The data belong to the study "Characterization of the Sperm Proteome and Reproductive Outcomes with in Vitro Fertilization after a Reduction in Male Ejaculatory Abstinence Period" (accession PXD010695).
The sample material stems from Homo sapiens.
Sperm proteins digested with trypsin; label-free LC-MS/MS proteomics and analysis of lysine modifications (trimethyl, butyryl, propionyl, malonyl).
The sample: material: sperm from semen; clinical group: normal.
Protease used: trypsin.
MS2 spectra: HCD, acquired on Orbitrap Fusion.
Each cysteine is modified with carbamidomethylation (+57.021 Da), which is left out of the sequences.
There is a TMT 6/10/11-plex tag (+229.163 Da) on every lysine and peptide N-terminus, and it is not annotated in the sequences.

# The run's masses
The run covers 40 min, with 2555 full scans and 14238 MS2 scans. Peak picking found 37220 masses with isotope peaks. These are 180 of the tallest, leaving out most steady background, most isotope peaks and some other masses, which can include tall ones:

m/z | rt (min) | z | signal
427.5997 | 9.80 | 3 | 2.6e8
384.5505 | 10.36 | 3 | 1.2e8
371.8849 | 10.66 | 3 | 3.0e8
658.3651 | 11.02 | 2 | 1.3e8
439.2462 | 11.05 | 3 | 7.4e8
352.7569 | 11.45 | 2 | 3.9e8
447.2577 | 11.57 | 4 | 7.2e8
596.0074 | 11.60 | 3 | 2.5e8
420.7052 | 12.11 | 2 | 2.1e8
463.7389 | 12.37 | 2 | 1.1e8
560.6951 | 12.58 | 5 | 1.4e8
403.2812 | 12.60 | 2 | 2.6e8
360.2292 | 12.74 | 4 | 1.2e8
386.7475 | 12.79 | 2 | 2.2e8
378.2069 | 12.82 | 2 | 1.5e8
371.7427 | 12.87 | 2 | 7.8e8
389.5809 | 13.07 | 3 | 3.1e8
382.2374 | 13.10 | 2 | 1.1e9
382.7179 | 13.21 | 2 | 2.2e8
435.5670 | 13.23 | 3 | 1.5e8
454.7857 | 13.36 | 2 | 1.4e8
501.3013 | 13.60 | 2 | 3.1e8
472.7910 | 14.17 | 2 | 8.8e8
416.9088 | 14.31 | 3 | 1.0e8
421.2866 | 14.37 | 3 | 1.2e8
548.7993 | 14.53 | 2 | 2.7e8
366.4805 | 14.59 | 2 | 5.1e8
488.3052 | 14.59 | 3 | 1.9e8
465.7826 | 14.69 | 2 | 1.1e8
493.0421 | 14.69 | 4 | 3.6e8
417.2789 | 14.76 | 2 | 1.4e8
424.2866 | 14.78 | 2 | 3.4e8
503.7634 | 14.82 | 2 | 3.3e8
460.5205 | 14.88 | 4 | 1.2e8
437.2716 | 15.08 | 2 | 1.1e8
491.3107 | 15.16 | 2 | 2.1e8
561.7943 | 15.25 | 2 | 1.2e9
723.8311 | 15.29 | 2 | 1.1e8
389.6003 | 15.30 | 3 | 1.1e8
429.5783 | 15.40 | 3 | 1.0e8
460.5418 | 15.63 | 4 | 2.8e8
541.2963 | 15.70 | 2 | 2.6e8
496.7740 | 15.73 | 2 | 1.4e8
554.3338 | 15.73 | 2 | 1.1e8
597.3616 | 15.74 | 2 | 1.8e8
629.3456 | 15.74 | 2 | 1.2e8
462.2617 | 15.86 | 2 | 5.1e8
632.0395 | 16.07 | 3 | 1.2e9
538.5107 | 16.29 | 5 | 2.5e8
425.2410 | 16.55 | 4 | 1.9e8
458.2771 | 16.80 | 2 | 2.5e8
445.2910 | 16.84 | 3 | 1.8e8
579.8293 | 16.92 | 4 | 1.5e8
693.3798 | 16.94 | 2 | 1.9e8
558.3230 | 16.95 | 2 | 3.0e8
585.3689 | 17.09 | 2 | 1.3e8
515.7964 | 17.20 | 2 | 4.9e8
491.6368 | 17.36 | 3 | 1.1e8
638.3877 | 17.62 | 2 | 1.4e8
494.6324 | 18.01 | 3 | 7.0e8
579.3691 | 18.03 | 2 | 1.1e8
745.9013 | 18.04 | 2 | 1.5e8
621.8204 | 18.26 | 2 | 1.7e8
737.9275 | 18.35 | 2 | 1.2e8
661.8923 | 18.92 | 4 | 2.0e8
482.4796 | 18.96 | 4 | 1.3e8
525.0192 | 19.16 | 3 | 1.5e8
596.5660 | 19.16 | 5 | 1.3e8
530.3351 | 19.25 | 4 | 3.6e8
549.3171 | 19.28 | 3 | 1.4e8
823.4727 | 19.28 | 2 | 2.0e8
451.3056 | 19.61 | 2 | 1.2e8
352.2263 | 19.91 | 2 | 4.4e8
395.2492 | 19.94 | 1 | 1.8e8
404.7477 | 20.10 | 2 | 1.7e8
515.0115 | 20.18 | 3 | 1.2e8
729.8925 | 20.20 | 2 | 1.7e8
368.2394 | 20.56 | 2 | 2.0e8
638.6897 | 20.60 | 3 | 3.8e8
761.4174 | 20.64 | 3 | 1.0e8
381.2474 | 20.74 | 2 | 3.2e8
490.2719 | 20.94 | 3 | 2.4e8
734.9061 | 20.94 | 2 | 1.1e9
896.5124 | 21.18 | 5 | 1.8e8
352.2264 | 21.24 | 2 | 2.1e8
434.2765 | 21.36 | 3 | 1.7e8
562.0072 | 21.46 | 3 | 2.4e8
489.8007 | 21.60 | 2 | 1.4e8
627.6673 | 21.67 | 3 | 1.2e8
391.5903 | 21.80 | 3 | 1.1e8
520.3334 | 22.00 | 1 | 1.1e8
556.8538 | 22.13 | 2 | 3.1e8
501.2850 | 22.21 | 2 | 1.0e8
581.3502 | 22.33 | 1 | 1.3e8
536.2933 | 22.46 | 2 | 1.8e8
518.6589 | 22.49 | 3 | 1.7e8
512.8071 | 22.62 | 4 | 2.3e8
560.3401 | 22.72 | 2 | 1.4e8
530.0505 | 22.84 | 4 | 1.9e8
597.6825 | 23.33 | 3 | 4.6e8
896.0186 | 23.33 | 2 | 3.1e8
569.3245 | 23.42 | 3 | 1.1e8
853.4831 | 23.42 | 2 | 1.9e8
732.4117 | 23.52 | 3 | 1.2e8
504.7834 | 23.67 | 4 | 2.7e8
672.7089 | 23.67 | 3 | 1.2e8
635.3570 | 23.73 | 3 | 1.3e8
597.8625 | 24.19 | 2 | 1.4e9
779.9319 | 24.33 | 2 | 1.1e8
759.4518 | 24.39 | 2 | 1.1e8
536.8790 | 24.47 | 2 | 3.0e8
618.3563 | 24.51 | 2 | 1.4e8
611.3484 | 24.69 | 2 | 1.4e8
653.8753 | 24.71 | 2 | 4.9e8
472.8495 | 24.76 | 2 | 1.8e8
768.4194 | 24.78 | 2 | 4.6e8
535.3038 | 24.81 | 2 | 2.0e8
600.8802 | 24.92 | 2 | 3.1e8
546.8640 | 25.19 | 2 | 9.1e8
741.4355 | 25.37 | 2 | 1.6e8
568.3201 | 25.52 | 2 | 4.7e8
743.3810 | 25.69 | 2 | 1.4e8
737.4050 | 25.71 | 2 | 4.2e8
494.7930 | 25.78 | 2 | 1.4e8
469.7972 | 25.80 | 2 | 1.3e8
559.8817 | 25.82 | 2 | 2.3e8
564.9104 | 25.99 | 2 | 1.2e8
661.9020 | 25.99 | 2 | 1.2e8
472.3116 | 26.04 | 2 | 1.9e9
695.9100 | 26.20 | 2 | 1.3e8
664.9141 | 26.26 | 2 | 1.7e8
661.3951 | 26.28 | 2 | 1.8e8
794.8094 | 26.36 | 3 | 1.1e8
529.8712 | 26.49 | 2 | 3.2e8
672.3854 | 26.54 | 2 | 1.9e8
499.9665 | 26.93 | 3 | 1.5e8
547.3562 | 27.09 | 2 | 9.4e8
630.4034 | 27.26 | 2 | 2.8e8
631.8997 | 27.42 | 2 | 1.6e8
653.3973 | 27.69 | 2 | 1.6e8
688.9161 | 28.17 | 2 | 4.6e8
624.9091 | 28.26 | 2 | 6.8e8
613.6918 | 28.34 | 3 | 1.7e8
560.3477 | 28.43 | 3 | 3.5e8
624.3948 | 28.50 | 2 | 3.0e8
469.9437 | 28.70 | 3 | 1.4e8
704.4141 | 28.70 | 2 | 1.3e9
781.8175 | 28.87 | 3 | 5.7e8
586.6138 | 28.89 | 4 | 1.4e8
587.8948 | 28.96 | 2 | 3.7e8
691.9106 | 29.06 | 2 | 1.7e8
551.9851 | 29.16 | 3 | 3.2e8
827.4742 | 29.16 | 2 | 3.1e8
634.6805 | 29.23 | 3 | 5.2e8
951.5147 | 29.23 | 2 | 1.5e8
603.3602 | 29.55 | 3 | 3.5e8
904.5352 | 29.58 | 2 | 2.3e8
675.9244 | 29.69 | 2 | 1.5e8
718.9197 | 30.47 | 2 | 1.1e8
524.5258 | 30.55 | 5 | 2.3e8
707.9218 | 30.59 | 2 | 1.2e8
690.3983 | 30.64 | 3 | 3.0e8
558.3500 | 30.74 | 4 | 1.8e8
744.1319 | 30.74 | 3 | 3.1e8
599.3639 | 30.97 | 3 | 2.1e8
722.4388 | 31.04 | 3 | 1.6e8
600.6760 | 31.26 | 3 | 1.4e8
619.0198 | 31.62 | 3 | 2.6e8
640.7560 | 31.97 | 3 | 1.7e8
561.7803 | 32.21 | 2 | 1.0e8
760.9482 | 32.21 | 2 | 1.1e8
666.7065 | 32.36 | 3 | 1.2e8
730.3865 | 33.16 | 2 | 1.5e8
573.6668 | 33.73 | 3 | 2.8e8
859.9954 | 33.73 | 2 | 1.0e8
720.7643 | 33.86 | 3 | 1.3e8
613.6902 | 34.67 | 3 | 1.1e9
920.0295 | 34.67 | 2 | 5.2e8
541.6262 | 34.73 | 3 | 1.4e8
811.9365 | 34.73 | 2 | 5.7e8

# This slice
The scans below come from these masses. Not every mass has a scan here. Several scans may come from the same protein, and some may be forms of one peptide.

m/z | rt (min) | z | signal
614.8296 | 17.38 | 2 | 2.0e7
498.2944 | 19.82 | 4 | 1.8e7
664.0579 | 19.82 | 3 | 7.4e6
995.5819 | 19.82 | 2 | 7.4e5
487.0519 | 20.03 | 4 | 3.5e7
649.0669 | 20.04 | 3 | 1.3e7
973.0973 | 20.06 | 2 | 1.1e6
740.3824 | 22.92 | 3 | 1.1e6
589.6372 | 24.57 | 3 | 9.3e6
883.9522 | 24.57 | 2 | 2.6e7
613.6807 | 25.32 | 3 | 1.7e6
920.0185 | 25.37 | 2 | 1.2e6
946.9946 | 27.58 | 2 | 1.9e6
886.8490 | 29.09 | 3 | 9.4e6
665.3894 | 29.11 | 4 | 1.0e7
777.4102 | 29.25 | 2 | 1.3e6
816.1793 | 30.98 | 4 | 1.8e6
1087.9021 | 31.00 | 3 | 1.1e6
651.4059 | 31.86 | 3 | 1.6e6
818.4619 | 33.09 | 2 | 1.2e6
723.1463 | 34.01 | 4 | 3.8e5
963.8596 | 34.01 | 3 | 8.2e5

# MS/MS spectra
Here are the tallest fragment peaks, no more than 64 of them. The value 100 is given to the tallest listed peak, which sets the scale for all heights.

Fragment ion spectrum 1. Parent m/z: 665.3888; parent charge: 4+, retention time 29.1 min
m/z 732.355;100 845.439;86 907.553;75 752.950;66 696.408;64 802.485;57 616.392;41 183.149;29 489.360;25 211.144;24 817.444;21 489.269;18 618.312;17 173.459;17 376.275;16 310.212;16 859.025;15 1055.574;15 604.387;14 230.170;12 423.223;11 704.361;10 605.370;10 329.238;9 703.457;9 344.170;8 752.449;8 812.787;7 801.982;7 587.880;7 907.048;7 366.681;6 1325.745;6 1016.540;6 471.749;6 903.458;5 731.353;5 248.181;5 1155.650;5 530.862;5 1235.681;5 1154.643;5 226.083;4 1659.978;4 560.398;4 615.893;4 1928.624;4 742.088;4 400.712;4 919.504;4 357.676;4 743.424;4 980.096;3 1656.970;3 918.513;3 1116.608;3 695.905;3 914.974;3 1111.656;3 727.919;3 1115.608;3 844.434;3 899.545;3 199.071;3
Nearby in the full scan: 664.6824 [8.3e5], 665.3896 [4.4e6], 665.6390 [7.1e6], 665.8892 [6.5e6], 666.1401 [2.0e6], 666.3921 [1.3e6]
What each peak is: y1 +K (376.275); y2 +I (489.360); y3 +D (604.387); y4 +V (703.457); y5++ +K (530.862); y6++ +N (587.880); y7++ +G (616.392); y8++ +C (696.408); y9++ +L (752.950); y10++ +V (802.485); y11++ +I (859.025); y12++ +P (907.553); y12+++ (605.370); b1 +V (329.238); b2 +C (489.269); b3 +E (618.312); b4 +N (732.355); b5 +I (845.439); b7 +PI (1055.574); b8 +V (1154.643); a4 (704.361); a5 (817.444); internal-IP-CO (183.149); internal-IP (211.144); internal-PIV (310.212); intact tag (230.170); b8 iso1 (1155.650)
Peptide: VCENIPIVLCGNKVDIK - secure
Protein: GTP-binding nuclear protein Ran (RAN, P62826)

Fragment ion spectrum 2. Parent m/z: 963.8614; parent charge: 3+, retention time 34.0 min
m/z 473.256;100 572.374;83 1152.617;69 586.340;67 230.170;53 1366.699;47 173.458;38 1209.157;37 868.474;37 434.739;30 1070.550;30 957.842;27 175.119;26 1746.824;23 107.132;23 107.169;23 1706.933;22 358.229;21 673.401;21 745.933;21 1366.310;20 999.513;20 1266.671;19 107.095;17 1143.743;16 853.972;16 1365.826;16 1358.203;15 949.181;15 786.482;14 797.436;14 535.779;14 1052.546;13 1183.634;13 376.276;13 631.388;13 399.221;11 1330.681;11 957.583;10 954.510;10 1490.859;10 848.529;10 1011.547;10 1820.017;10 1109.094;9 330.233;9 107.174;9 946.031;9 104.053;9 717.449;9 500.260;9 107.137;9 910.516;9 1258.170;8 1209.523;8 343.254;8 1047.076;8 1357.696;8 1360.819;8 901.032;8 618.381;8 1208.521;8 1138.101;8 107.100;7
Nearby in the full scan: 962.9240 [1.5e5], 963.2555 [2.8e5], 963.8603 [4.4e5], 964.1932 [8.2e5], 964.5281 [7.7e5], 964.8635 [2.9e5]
What each peak is: y1 +R (175.119); y6 (673.401); y7 +L (786.482); y8 +K (1143.743); y8++ (572.374); y11 +MTD (1490.859); y11++ (745.933); y13 +SE (1706.933); y13++ (853.972); y14 +I (1820.017); y14++ (910.516); y15++ +A (946.031); y16++ +M (1011.547); y17++ +A (1047.076); y19++ +PN (1152.617); y20++ +L (1209.157); y21++ +D (1266.671); b1 +Q (358.229); b2 +D (473.256); b3 +L (586.340); b5 +PN (797.436); b6 +A (868.474); b7 +M (999.513); b8 +A (1070.550); b9 +I (1183.634); b14 (1746.824); b15++ +K (1052.546); b16++ +L (1109.094); b19++ +GLQ (1258.170); a1 (330.233); imm. M (104.053); intact tag (230.170)
Peptide: QDLPNAMAISEMTDKLGLQSLR - secure
Protein: ADP-ribosylation factor 4 (ARF4, P18085)

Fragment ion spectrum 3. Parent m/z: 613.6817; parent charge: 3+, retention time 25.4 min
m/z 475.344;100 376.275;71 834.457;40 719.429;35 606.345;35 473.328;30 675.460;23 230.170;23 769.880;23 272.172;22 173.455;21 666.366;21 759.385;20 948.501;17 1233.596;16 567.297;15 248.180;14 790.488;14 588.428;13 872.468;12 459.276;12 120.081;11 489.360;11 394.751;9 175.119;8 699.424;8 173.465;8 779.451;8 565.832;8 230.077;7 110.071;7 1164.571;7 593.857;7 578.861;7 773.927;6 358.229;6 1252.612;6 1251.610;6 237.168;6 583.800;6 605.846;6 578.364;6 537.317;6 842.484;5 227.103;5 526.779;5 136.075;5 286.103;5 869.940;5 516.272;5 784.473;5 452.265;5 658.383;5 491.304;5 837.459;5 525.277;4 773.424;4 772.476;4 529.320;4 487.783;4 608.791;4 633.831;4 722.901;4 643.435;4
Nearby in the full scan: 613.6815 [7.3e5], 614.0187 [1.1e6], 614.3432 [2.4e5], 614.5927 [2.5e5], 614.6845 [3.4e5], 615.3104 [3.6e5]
What each peak is: y1 +K (376.275); y2 +V (475.344); y3 +I (588.428); y4 +S (675.460); y5 +D (790.488); b1 +Q (358.229); b2 +T (459.276); b3 +F (606.345); b4 +I (719.429); b5 +D (834.457); b6 +N (948.501); b8 +TD (1164.571); b9 +S (1251.610); y5-H2O (772.476); b9-H2O (1233.596); internal-DN (230.077); imm. F (120.081); intact tag (230.170); b9 iso1 (1252.612)
Peptide: QTFIDNTDSIVK - secure
Protein: Ras GTPase-activating-like protein IQGAP2 (IQGAP2, Q13576)

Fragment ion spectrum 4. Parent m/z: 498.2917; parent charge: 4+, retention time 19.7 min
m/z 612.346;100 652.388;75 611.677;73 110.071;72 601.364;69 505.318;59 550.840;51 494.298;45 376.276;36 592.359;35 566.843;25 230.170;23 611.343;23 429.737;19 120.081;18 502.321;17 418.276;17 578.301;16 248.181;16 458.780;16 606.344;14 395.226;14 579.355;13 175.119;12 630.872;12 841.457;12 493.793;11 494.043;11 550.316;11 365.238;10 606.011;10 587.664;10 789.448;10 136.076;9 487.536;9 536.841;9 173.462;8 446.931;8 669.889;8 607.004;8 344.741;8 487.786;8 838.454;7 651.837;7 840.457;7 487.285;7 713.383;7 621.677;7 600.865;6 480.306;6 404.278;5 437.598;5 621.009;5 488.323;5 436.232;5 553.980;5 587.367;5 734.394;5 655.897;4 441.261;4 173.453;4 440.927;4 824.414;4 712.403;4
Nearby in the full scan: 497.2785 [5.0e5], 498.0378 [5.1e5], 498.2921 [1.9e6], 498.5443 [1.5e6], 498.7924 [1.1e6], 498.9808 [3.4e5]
What each peak is: y1 +K (376.276); y2 +E (505.318); y3 +F (652.388); y4 +H (789.448); y4++ (395.226); b4++ (458.780); b5++ +A (494.298); b6++ +I (550.840); b7++ +T (601.364); b8++ +H (669.889); b8+++ (446.931); b7-H2O++ (592.359); parent-H2O++++ (493.793); parent-NH3++++ (494.043); imm. H (110.071); imm. F (120.081); intact tag (230.170)
Peptide: AKEEAITHFEK - probable
Protein: E3 ubiquitin-protein ligase TRIM36 (TRIM36, Q9NQ86)

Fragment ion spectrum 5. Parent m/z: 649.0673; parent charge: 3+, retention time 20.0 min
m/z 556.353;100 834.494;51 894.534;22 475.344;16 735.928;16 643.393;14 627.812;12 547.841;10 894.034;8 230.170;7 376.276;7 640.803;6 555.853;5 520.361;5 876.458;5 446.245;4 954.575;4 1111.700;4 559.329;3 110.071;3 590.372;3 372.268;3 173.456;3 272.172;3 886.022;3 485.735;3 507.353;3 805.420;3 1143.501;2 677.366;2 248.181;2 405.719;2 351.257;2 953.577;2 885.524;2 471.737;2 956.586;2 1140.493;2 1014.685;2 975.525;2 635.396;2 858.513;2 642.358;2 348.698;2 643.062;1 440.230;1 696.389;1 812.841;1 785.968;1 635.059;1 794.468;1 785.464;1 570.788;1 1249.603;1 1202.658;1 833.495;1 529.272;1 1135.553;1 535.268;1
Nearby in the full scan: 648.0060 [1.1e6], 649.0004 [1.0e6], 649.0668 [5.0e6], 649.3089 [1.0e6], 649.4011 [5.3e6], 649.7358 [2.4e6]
What each peak is: y1 +K (376.276); y2 +V (475.344); y3 +D (590.372); y5 +PF (834.494); y9 (1202.658); b2++ +KR (372.268); b6 (1111.700); b6++ (556.353); b9++ +PFD (735.928); b10++ +V (785.464); b6-NH3++ (547.841); parent-H2O+++ (643.062); parent-NH3+++ (643.393); intact tag (230.170); b10++ iso1 (785.968)
Peptide: KRPVGDPFDVK - secure
Protein: Retinaldehyde dehydrogenase 3 (ALDH1A3, P47895)

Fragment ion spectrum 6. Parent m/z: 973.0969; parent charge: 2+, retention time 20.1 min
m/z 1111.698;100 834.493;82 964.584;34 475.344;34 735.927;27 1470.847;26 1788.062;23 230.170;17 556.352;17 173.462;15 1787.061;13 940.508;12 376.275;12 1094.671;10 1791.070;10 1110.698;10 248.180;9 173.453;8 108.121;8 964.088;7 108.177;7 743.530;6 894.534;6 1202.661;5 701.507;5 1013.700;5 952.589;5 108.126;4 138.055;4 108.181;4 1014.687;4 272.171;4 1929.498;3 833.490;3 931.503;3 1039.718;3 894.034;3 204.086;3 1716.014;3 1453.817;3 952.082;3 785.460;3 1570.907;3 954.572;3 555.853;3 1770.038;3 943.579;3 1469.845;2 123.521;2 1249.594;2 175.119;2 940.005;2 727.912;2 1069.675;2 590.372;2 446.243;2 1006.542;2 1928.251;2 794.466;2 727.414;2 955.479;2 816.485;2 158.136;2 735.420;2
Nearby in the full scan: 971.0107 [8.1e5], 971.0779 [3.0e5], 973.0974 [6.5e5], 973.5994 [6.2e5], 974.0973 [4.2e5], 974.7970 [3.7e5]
The same neutral mass as scan 5, at another charge and at about the same time. Recurring here: that scan's b6++, b9++, b10++, y1, y2, y3, y5 and y9.
What each peak is: y1 +K (376.275); y2 +V (475.344); y3 +D (590.372); y5 +PF (834.493); y7 +GD (1006.542); y9 +PV (1202.661); b2 +KR (743.530); b6 (1111.698); b6++ (556.352); b9 +PFD (1470.847); b9++ (735.927); b10++ +V (785.460); y5-H2O (816.485); y6-H2O (931.503); b6-NH3 (1094.671); b9-NH3 (1453.817); b9-NH3++ (727.414); parent-H2O++ (964.088); parent-NH3++ (964.584); intact tag (230.170); b9-NH3++ iso1 (727.912)
Peptide: KRPVGDPFDVK - secure
Protein: Retinaldehyde dehydrogenase 3 (ALDH1A3, P47895)

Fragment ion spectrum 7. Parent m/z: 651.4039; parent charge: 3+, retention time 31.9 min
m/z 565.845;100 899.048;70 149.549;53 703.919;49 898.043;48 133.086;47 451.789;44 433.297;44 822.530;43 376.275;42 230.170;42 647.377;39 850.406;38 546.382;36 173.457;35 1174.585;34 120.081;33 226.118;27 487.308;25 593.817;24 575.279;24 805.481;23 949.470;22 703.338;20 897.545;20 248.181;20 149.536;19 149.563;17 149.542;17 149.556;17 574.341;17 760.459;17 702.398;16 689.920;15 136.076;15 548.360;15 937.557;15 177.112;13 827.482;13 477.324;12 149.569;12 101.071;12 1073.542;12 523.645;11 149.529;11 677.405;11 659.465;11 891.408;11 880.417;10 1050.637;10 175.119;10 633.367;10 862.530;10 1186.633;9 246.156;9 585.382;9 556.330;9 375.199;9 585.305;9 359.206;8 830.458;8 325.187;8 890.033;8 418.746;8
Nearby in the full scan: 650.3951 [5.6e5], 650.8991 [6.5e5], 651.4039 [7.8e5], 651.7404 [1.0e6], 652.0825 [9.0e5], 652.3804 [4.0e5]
What each peak is: y1 +K (376.275); y2 +G (433.297); y3 +I (546.382); y4 +L (659.465); y5 +Y (822.530); y6 +D (937.557); y7 +I (1050.637); y10++ +SKD (805.481); b4++ (451.789); b6++ +ID (565.845); b7++ +Y (647.377); b8++ +L (703.919); b9++ +I (760.459); imm. Y (136.076); intact tag (230.170)
Peptide: LSKDIDYLIGK - secure
Protein: E3 ubiquitin-protein ligase TRIM36 (TRIM36, Q9NQ86)

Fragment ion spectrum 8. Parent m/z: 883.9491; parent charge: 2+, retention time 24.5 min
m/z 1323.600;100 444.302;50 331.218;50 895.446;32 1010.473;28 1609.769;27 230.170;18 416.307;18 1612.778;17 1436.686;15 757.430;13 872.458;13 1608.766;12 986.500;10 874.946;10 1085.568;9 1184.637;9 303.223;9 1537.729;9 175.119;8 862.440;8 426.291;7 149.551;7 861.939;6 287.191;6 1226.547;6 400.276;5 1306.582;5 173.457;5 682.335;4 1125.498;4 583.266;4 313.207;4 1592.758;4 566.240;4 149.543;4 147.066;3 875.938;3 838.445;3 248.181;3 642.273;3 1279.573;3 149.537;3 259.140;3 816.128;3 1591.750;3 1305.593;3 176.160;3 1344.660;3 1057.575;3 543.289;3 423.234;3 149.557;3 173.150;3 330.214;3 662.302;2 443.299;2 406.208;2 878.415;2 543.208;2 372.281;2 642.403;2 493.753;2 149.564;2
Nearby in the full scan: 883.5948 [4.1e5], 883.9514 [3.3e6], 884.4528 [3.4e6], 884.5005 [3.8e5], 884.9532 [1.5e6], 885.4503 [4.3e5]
What each peak is: y1 +R (175.119); y3 +FT (423.234); y4 +C (583.266); y5 +V (682.335); y7 +NV (895.446); y8 +D (1010.473); y9 +D (1125.498); y10 +T (1226.547); y11 +P (1323.600); y11++ (662.302); y12 +I (1436.686); b1 +T (331.218); b2 +I (444.302); b4 +PT (642.403); b5 +D (757.430); b6 +D (872.458); b7 +N (986.500); b8 +V (1085.568); b9 +V (1184.637); b10 +C (1344.660); y2-NH3 (259.140); y3-NH3 (406.208); y4-NH3 (566.240); y7-NH3 (878.415); y11-H2O (1305.593); y11-NH3 (1306.582); b2-H2O (426.291); a1 (303.223); a2 (416.307); a8 (1057.575); parent-H2O++ (874.946); internal-PTDDN (543.208); internal-PTDDNV (642.273); intact tag (230.170)
Peptide: TIPTDDNVVCFTR - secure
Protein: Retinaldehyde dehydrogenase 3 (ALDH1A3, P47895)

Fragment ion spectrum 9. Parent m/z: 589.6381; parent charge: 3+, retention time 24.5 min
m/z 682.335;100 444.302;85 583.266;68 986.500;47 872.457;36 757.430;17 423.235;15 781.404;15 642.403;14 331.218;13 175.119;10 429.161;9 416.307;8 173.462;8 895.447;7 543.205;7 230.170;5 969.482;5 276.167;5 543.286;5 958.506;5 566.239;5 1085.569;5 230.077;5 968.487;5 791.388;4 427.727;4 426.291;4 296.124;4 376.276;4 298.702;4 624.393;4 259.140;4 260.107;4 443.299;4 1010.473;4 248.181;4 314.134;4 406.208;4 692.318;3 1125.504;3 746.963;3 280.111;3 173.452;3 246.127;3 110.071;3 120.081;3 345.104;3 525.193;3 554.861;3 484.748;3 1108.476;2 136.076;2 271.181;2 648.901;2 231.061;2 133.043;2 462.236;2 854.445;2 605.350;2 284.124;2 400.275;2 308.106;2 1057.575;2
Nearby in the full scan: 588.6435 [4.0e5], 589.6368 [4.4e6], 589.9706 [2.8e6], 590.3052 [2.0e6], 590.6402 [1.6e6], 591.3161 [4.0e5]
Same neutral mass as scan 8, at another charge and at about the same time. Shared peaks include that scan's b8, y1, y3, y4, y5, y7, y8 and y9.
What each peak is: y1 +R (175.119); y2 +T (276.167); y3 +F (423.235); y4 +C (583.266); y5 +V (682.335); y6 +V (781.404); y7 +N (895.447); y8 +D (1010.473); y9 +D (1125.504); b1 +T (331.218); b2 +I (444.302); b4 +PT (642.403); b5 +D (757.430); b6 +D (872.457); b7 +N (986.500); b8 +V (1085.569); y2-NH3 (259.140); y3-NH3 (406.208); y4-NH3 (566.239); y9-NH3 (1108.476); b2-H2O (426.291); b4-H2O (624.393); b6-H2O (854.445); b7-H2O (968.487); b7-NH3 (969.482); a2 (416.307); a7 (958.506); a8 (1057.575); internal-DN (230.077); internal-DD (231.061); internal-VC (260.107); internal-CF-CO (280.111); internal-PTD-H2O (296.124); internal-CF (308.106); internal-PTD (314.134); internal-DDN (345.104); internal-PTDD (429.161); internal-PTDDN (543.205); imm. F (120.081); imm. C(cam) (133.043); intact tag (230.170)
Peptide: TIPTDDNVVCFTR - secure
Protein: Retinaldehyde dehydrogenase 3 (ALDH1A3, P47895)

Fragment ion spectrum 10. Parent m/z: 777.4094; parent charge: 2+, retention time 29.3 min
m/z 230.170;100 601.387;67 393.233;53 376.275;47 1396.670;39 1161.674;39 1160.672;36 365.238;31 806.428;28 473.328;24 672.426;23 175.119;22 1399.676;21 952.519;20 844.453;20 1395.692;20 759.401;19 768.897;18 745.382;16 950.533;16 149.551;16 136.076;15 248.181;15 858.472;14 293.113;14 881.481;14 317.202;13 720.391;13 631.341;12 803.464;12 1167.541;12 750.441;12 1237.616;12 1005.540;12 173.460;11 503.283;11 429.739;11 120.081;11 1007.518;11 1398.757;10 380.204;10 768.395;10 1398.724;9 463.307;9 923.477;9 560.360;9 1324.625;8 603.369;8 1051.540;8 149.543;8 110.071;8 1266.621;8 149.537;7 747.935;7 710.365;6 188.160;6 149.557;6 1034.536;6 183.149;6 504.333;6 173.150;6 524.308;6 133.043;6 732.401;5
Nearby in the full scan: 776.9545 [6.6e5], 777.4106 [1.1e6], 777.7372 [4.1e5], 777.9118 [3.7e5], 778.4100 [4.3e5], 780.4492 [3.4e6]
What each peak is: y1 +R (175.119); y5 (710.365); y7 +NV (923.477); y8 +Q (1051.540); y9 +W (1237.616); b1 +S (317.202); b2 +W (503.283); b3 +Q (631.341); b4 +N (745.382); b5 +V (844.453); b6 +Y (1007.518); b7 +C (1167.541); b8 +V (1266.621); parent-NH3++ (768.897); imm. C(cam) (133.043); imm. Y (136.076); intact tag (230.170)
Peptide: SWQNVYCVLR - secure
Protein: Spectrin beta chain, non-erythrocytic 2 (SPTBN2, O15020)

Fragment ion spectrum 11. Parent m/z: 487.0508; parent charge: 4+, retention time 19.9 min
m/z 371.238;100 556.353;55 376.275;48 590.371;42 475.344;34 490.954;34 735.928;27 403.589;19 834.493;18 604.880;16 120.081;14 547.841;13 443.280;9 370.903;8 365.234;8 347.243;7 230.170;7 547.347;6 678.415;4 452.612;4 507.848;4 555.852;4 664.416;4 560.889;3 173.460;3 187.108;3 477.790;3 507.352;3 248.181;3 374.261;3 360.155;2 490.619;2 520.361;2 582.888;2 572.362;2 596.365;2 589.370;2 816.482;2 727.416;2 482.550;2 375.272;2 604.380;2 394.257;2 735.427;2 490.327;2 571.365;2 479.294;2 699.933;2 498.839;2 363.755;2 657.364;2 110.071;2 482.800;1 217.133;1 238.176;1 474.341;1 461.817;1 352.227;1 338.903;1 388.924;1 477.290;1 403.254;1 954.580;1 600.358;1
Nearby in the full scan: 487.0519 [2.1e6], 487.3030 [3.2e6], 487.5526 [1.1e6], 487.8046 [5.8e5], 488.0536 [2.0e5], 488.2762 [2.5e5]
Same neutral mass as scan 6, in a different charge state and at about the same time. The peaks in common include scan 6's b6++, b9++, y1, y2, y3 and y5.
What each peak is: y1 +K (376.275); y2 +V (475.344); y2++ (238.176); y3 +D (590.371); y5 +PF (834.493); b5++ (498.839); b6++ +D (556.353); b6+++ (371.238); b7++ +P (604.880); b7+++ (403.589); b8++ +F (678.415); b8+++ (452.612); b9++ +D (735.928); b9+++ (490.954); y3-H2O (572.362); y5-H2O (816.482); b2-NH3++ (363.755); b4-NH3++ (461.817); b5-NH3++ (490.327); b6-H2O++ (547.347); b6-NH3++ (547.841); b7-NH3++ (596.365); b9-NH3++ (727.416); parent-H2O++++ (482.550); parent-NH3++++ (482.800); internal-DPF (360.155); imm. F (120.081); intact tag (230.170)
Peptide: KRPVGDPFDVK - probable
Protein: Retinaldehyde dehydrogenase 3 (ALDH1A3, P47895)

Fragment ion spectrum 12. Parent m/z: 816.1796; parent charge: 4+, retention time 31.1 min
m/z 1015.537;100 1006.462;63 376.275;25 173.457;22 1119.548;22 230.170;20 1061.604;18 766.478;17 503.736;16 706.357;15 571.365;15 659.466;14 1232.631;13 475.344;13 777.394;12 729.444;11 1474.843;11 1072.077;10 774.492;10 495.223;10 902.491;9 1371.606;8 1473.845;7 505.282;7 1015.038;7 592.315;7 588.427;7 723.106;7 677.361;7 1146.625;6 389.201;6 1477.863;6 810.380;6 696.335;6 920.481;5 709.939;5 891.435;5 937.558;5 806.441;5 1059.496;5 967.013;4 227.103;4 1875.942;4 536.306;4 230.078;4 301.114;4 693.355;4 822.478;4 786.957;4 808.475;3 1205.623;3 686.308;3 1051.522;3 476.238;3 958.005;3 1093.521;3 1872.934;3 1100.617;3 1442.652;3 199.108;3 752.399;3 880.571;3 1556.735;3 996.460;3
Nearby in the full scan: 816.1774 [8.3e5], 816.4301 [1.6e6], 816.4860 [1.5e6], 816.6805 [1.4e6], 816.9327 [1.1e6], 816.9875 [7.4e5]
What each peak is: y1 +K (376.275); y2 +V (475.344); y3 +L (588.427); y4 +A (659.466); y5 +D (774.492); y6 +Y (937.558); y7 +Y (1100.617); y8++ +K (729.444); y9++ +D (786.957); y10++ +A (822.478); y11++ +C (902.491); y12++ +E (967.013); y13++ +P (1015.537); y13+++ (677.361); y14++ +I (1072.077); b3 +SST (505.282); b4 +S (592.315); b5 +N (706.357); b6 +A (777.394); b7 +N (891.435); b8 +D (1006.462); b9 +I (1119.548); b10 +I (1232.631); y12-H2O++ (958.005); internal-PE-CO (199.108); internal-PE (227.103); internal-ND (230.078); internal-AND (301.114); intact tag (230.170)
Peptide: SSTSNANDIIPECADKYYDALVK - secure
Protein: Ras GTPase-activating-like protein IQGAP2 (IQGAP2, Q13576)

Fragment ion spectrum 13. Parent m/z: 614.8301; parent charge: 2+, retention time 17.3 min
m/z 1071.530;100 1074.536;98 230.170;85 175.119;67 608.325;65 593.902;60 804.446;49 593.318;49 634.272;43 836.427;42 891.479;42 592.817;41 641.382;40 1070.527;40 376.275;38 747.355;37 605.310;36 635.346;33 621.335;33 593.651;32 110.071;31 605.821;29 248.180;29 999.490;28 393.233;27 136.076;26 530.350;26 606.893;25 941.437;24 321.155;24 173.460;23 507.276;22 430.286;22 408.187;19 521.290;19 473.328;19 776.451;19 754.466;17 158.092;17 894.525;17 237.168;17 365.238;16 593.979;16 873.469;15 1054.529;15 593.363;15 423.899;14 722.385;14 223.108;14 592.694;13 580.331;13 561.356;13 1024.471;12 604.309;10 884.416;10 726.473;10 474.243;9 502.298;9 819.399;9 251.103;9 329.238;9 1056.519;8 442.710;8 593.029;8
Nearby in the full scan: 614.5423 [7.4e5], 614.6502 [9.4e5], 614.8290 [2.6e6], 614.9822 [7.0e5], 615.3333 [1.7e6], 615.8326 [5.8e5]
What each peak is: y1 +R (175.119); y5 (621.335); y6 +T (722.385); y7 +N (836.427); b1 +Y (393.233); b2 +N (507.276); b3 +T (608.325); b5 +PV (804.446); b6 +S (891.479); y1-NH3 (158.092); y2-NH3 (321.155); y3-NH3 (408.187); y5-NH3 (604.309); y7-NH3 (819.399); b6-H2O (873.469); a1 (365.238); a3 (580.331); a5 (776.451); parent-H2O++ (605.821); imm. Y (136.076); intact tag (230.170)
Peptide: YNTPVSYR - secure
Protein: Long-chain-fatty-acid--CoA ligase ACSBG2 (ACSBG2, Q5FVE4)

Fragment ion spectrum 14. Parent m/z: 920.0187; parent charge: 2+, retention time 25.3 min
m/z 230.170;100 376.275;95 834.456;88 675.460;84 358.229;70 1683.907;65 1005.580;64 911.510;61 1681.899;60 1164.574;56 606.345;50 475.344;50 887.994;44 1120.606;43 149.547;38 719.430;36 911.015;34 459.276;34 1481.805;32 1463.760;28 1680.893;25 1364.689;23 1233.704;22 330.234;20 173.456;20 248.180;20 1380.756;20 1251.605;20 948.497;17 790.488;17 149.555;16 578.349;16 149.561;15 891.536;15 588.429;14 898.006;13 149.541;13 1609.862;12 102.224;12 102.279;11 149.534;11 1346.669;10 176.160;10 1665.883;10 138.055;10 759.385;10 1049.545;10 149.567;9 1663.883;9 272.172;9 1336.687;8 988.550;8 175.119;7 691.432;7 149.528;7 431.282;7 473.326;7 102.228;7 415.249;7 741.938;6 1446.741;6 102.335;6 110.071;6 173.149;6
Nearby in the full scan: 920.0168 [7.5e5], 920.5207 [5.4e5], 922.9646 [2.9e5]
Same neutral mass as scan 3, at another charge and at about the same time. The peaks in common include that scan's b6, b8, b9, y1, y2, y3, y4 and y5.
What each peak is: y1 +K (376.275); y2 +V (475.344); y3 +I (588.429); y4 +S (675.460); y5 +D (790.488); y6 +T (891.536); y7 +N (1005.580); y8 +D (1120.606); y10 +FI (1380.756); y11 +T (1481.805); b1 +Q (358.229); b2 +T (459.276); b3 +F (606.345); b4 +I (719.430); b5 +D (834.456); b6 +N (948.497); b7 +T (1049.545); b8 +D (1164.574); b9 +S (1251.605); b10 +I (1364.689); b11 +V (1463.760); y7-NH3 (988.550); b10-H2O (1346.669); b11-NH3 (1446.741); a1 (330.234); a2 (431.282); a3 (578.349); a4 (691.432); a10 (1336.687); parent-H2O++ (911.015); parent-NH3++ (911.510); intact tag (230.170)
Peptide: QTFIDNTDSIVK - secure
Protein: Ras GTPase-activating-like protein IQGAP2 (IQGAP2, Q13576)

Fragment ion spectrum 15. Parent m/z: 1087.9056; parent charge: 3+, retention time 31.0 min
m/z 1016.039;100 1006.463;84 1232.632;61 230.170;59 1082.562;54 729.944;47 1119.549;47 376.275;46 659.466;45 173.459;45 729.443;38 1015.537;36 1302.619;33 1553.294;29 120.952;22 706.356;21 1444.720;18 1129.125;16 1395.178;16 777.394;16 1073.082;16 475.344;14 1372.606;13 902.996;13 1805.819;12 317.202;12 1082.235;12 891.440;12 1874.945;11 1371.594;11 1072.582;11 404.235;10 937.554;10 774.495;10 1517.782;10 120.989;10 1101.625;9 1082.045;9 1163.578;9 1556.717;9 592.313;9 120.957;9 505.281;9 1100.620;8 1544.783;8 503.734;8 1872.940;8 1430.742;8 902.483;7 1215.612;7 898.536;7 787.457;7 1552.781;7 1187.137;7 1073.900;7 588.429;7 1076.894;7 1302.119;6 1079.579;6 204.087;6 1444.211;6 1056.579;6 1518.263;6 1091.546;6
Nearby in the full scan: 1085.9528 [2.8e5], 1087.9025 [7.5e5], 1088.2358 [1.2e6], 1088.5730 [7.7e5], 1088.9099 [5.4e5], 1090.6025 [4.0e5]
Same neutral mass as scan 12, at another charge and at about the same time. The peaks in common include that scan's y3, y4, y5, y6, y7, y8++, y11++ and y13++.
What each peak is: y1 +K (376.275); y2 +V (475.344); y3 +L (588.429); y4 +A (659.466); y5 +D (774.495); y6 +Y (937.554); y7 +Y (1100.620); y8++ +K (729.443); y11++ +CAD (902.483); y13++ +PE (1015.537); b1 +S (317.202); b2 +S (404.235); b3 +T (505.281); b4 +S (592.313); b5 +N (706.356); b6 +A (777.394); b7 +N (891.440); b8 +D (1006.463); b9 +I (1119.549); b10 +I (1232.632); b19++ (1302.119); b10-NH3 (1215.612); a9 (1091.546); parent-NH3+++ (1082.235); intact tag (230.170); y8++ iso1 (729.944); y7 iso1 (1101.625)
Peptide: SSTSNANDIIPECADKYYDALVK - secure
Protein: Ras GTPase-activating-like protein IQGAP2 (IQGAP2, Q13576)

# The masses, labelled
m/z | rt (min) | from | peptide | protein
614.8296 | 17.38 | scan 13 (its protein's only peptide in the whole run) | YNTPVSYR | ACSBG2 (rests on one peptide)
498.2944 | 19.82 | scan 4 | AKEEAITHFEK | TRIM36
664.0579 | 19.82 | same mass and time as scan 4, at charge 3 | AKEEAITHFEK | TRIM36
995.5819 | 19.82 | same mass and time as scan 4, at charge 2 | AKEEAITHFEK | TRIM36
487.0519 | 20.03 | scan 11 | KRPVGDPFDVK | ALDH1A3
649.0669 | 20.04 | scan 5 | KRPVGDPFDVK | ALDH1A3
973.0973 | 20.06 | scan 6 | KRPVGDPFDVK | ALDH1A3
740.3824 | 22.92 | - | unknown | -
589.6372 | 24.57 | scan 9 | TIPTDDNVVCFTR | ALDH1A3
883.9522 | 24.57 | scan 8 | TIPTDDNVVCFTR | ALDH1A3
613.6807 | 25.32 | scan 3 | QTFIDNTDSIVK | IQGAP2
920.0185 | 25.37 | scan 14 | QTFIDNTDSIVK | IQGAP2
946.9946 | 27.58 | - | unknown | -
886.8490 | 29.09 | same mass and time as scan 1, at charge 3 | VCENIPIVLCGNKVDIK | RAN
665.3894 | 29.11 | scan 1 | VCENIPIVLCGNKVDIK | RAN
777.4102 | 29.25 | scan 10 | SWQNVYCVLR | SPTBN2
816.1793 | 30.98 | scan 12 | SSTSNANDIIPECADKYYDALVK | IQGAP2
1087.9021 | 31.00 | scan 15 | SSTSNANDIIPECADKYYDALVK | IQGAP2
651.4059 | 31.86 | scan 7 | LSKDIDYLIGK | TRIM36
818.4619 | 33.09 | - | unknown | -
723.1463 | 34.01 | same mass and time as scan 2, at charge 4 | QDLPNAMAISEMTDKLGLQSLR | ARF4
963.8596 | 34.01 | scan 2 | QDLPNAMAISEMTDKLGLQSLR | ARF4

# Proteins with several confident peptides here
- Scans 3, 12, 14 and 15: 2 peptides of Ras GTPase-activating-like protein IQGAP2 (IQGAP2, Q13576). These scans cover residues 563-585 and 715-726 of its 1575 residues.
- Scans 4 and 7: 2 peptides of E3 ubiquitin-protein ligase TRIM36 (TRIM36, Q9NQ86). These scans cover residues 260-270 and 295-305 of its 728 residues.
- Scans 5, 6, 8, 9 and 11: 2 peptides of Retinaldehyde dehydrogenase 3 (ALDH1A3, P47895). These scans cover residues 155-167 and 340-350 of its 512 residues.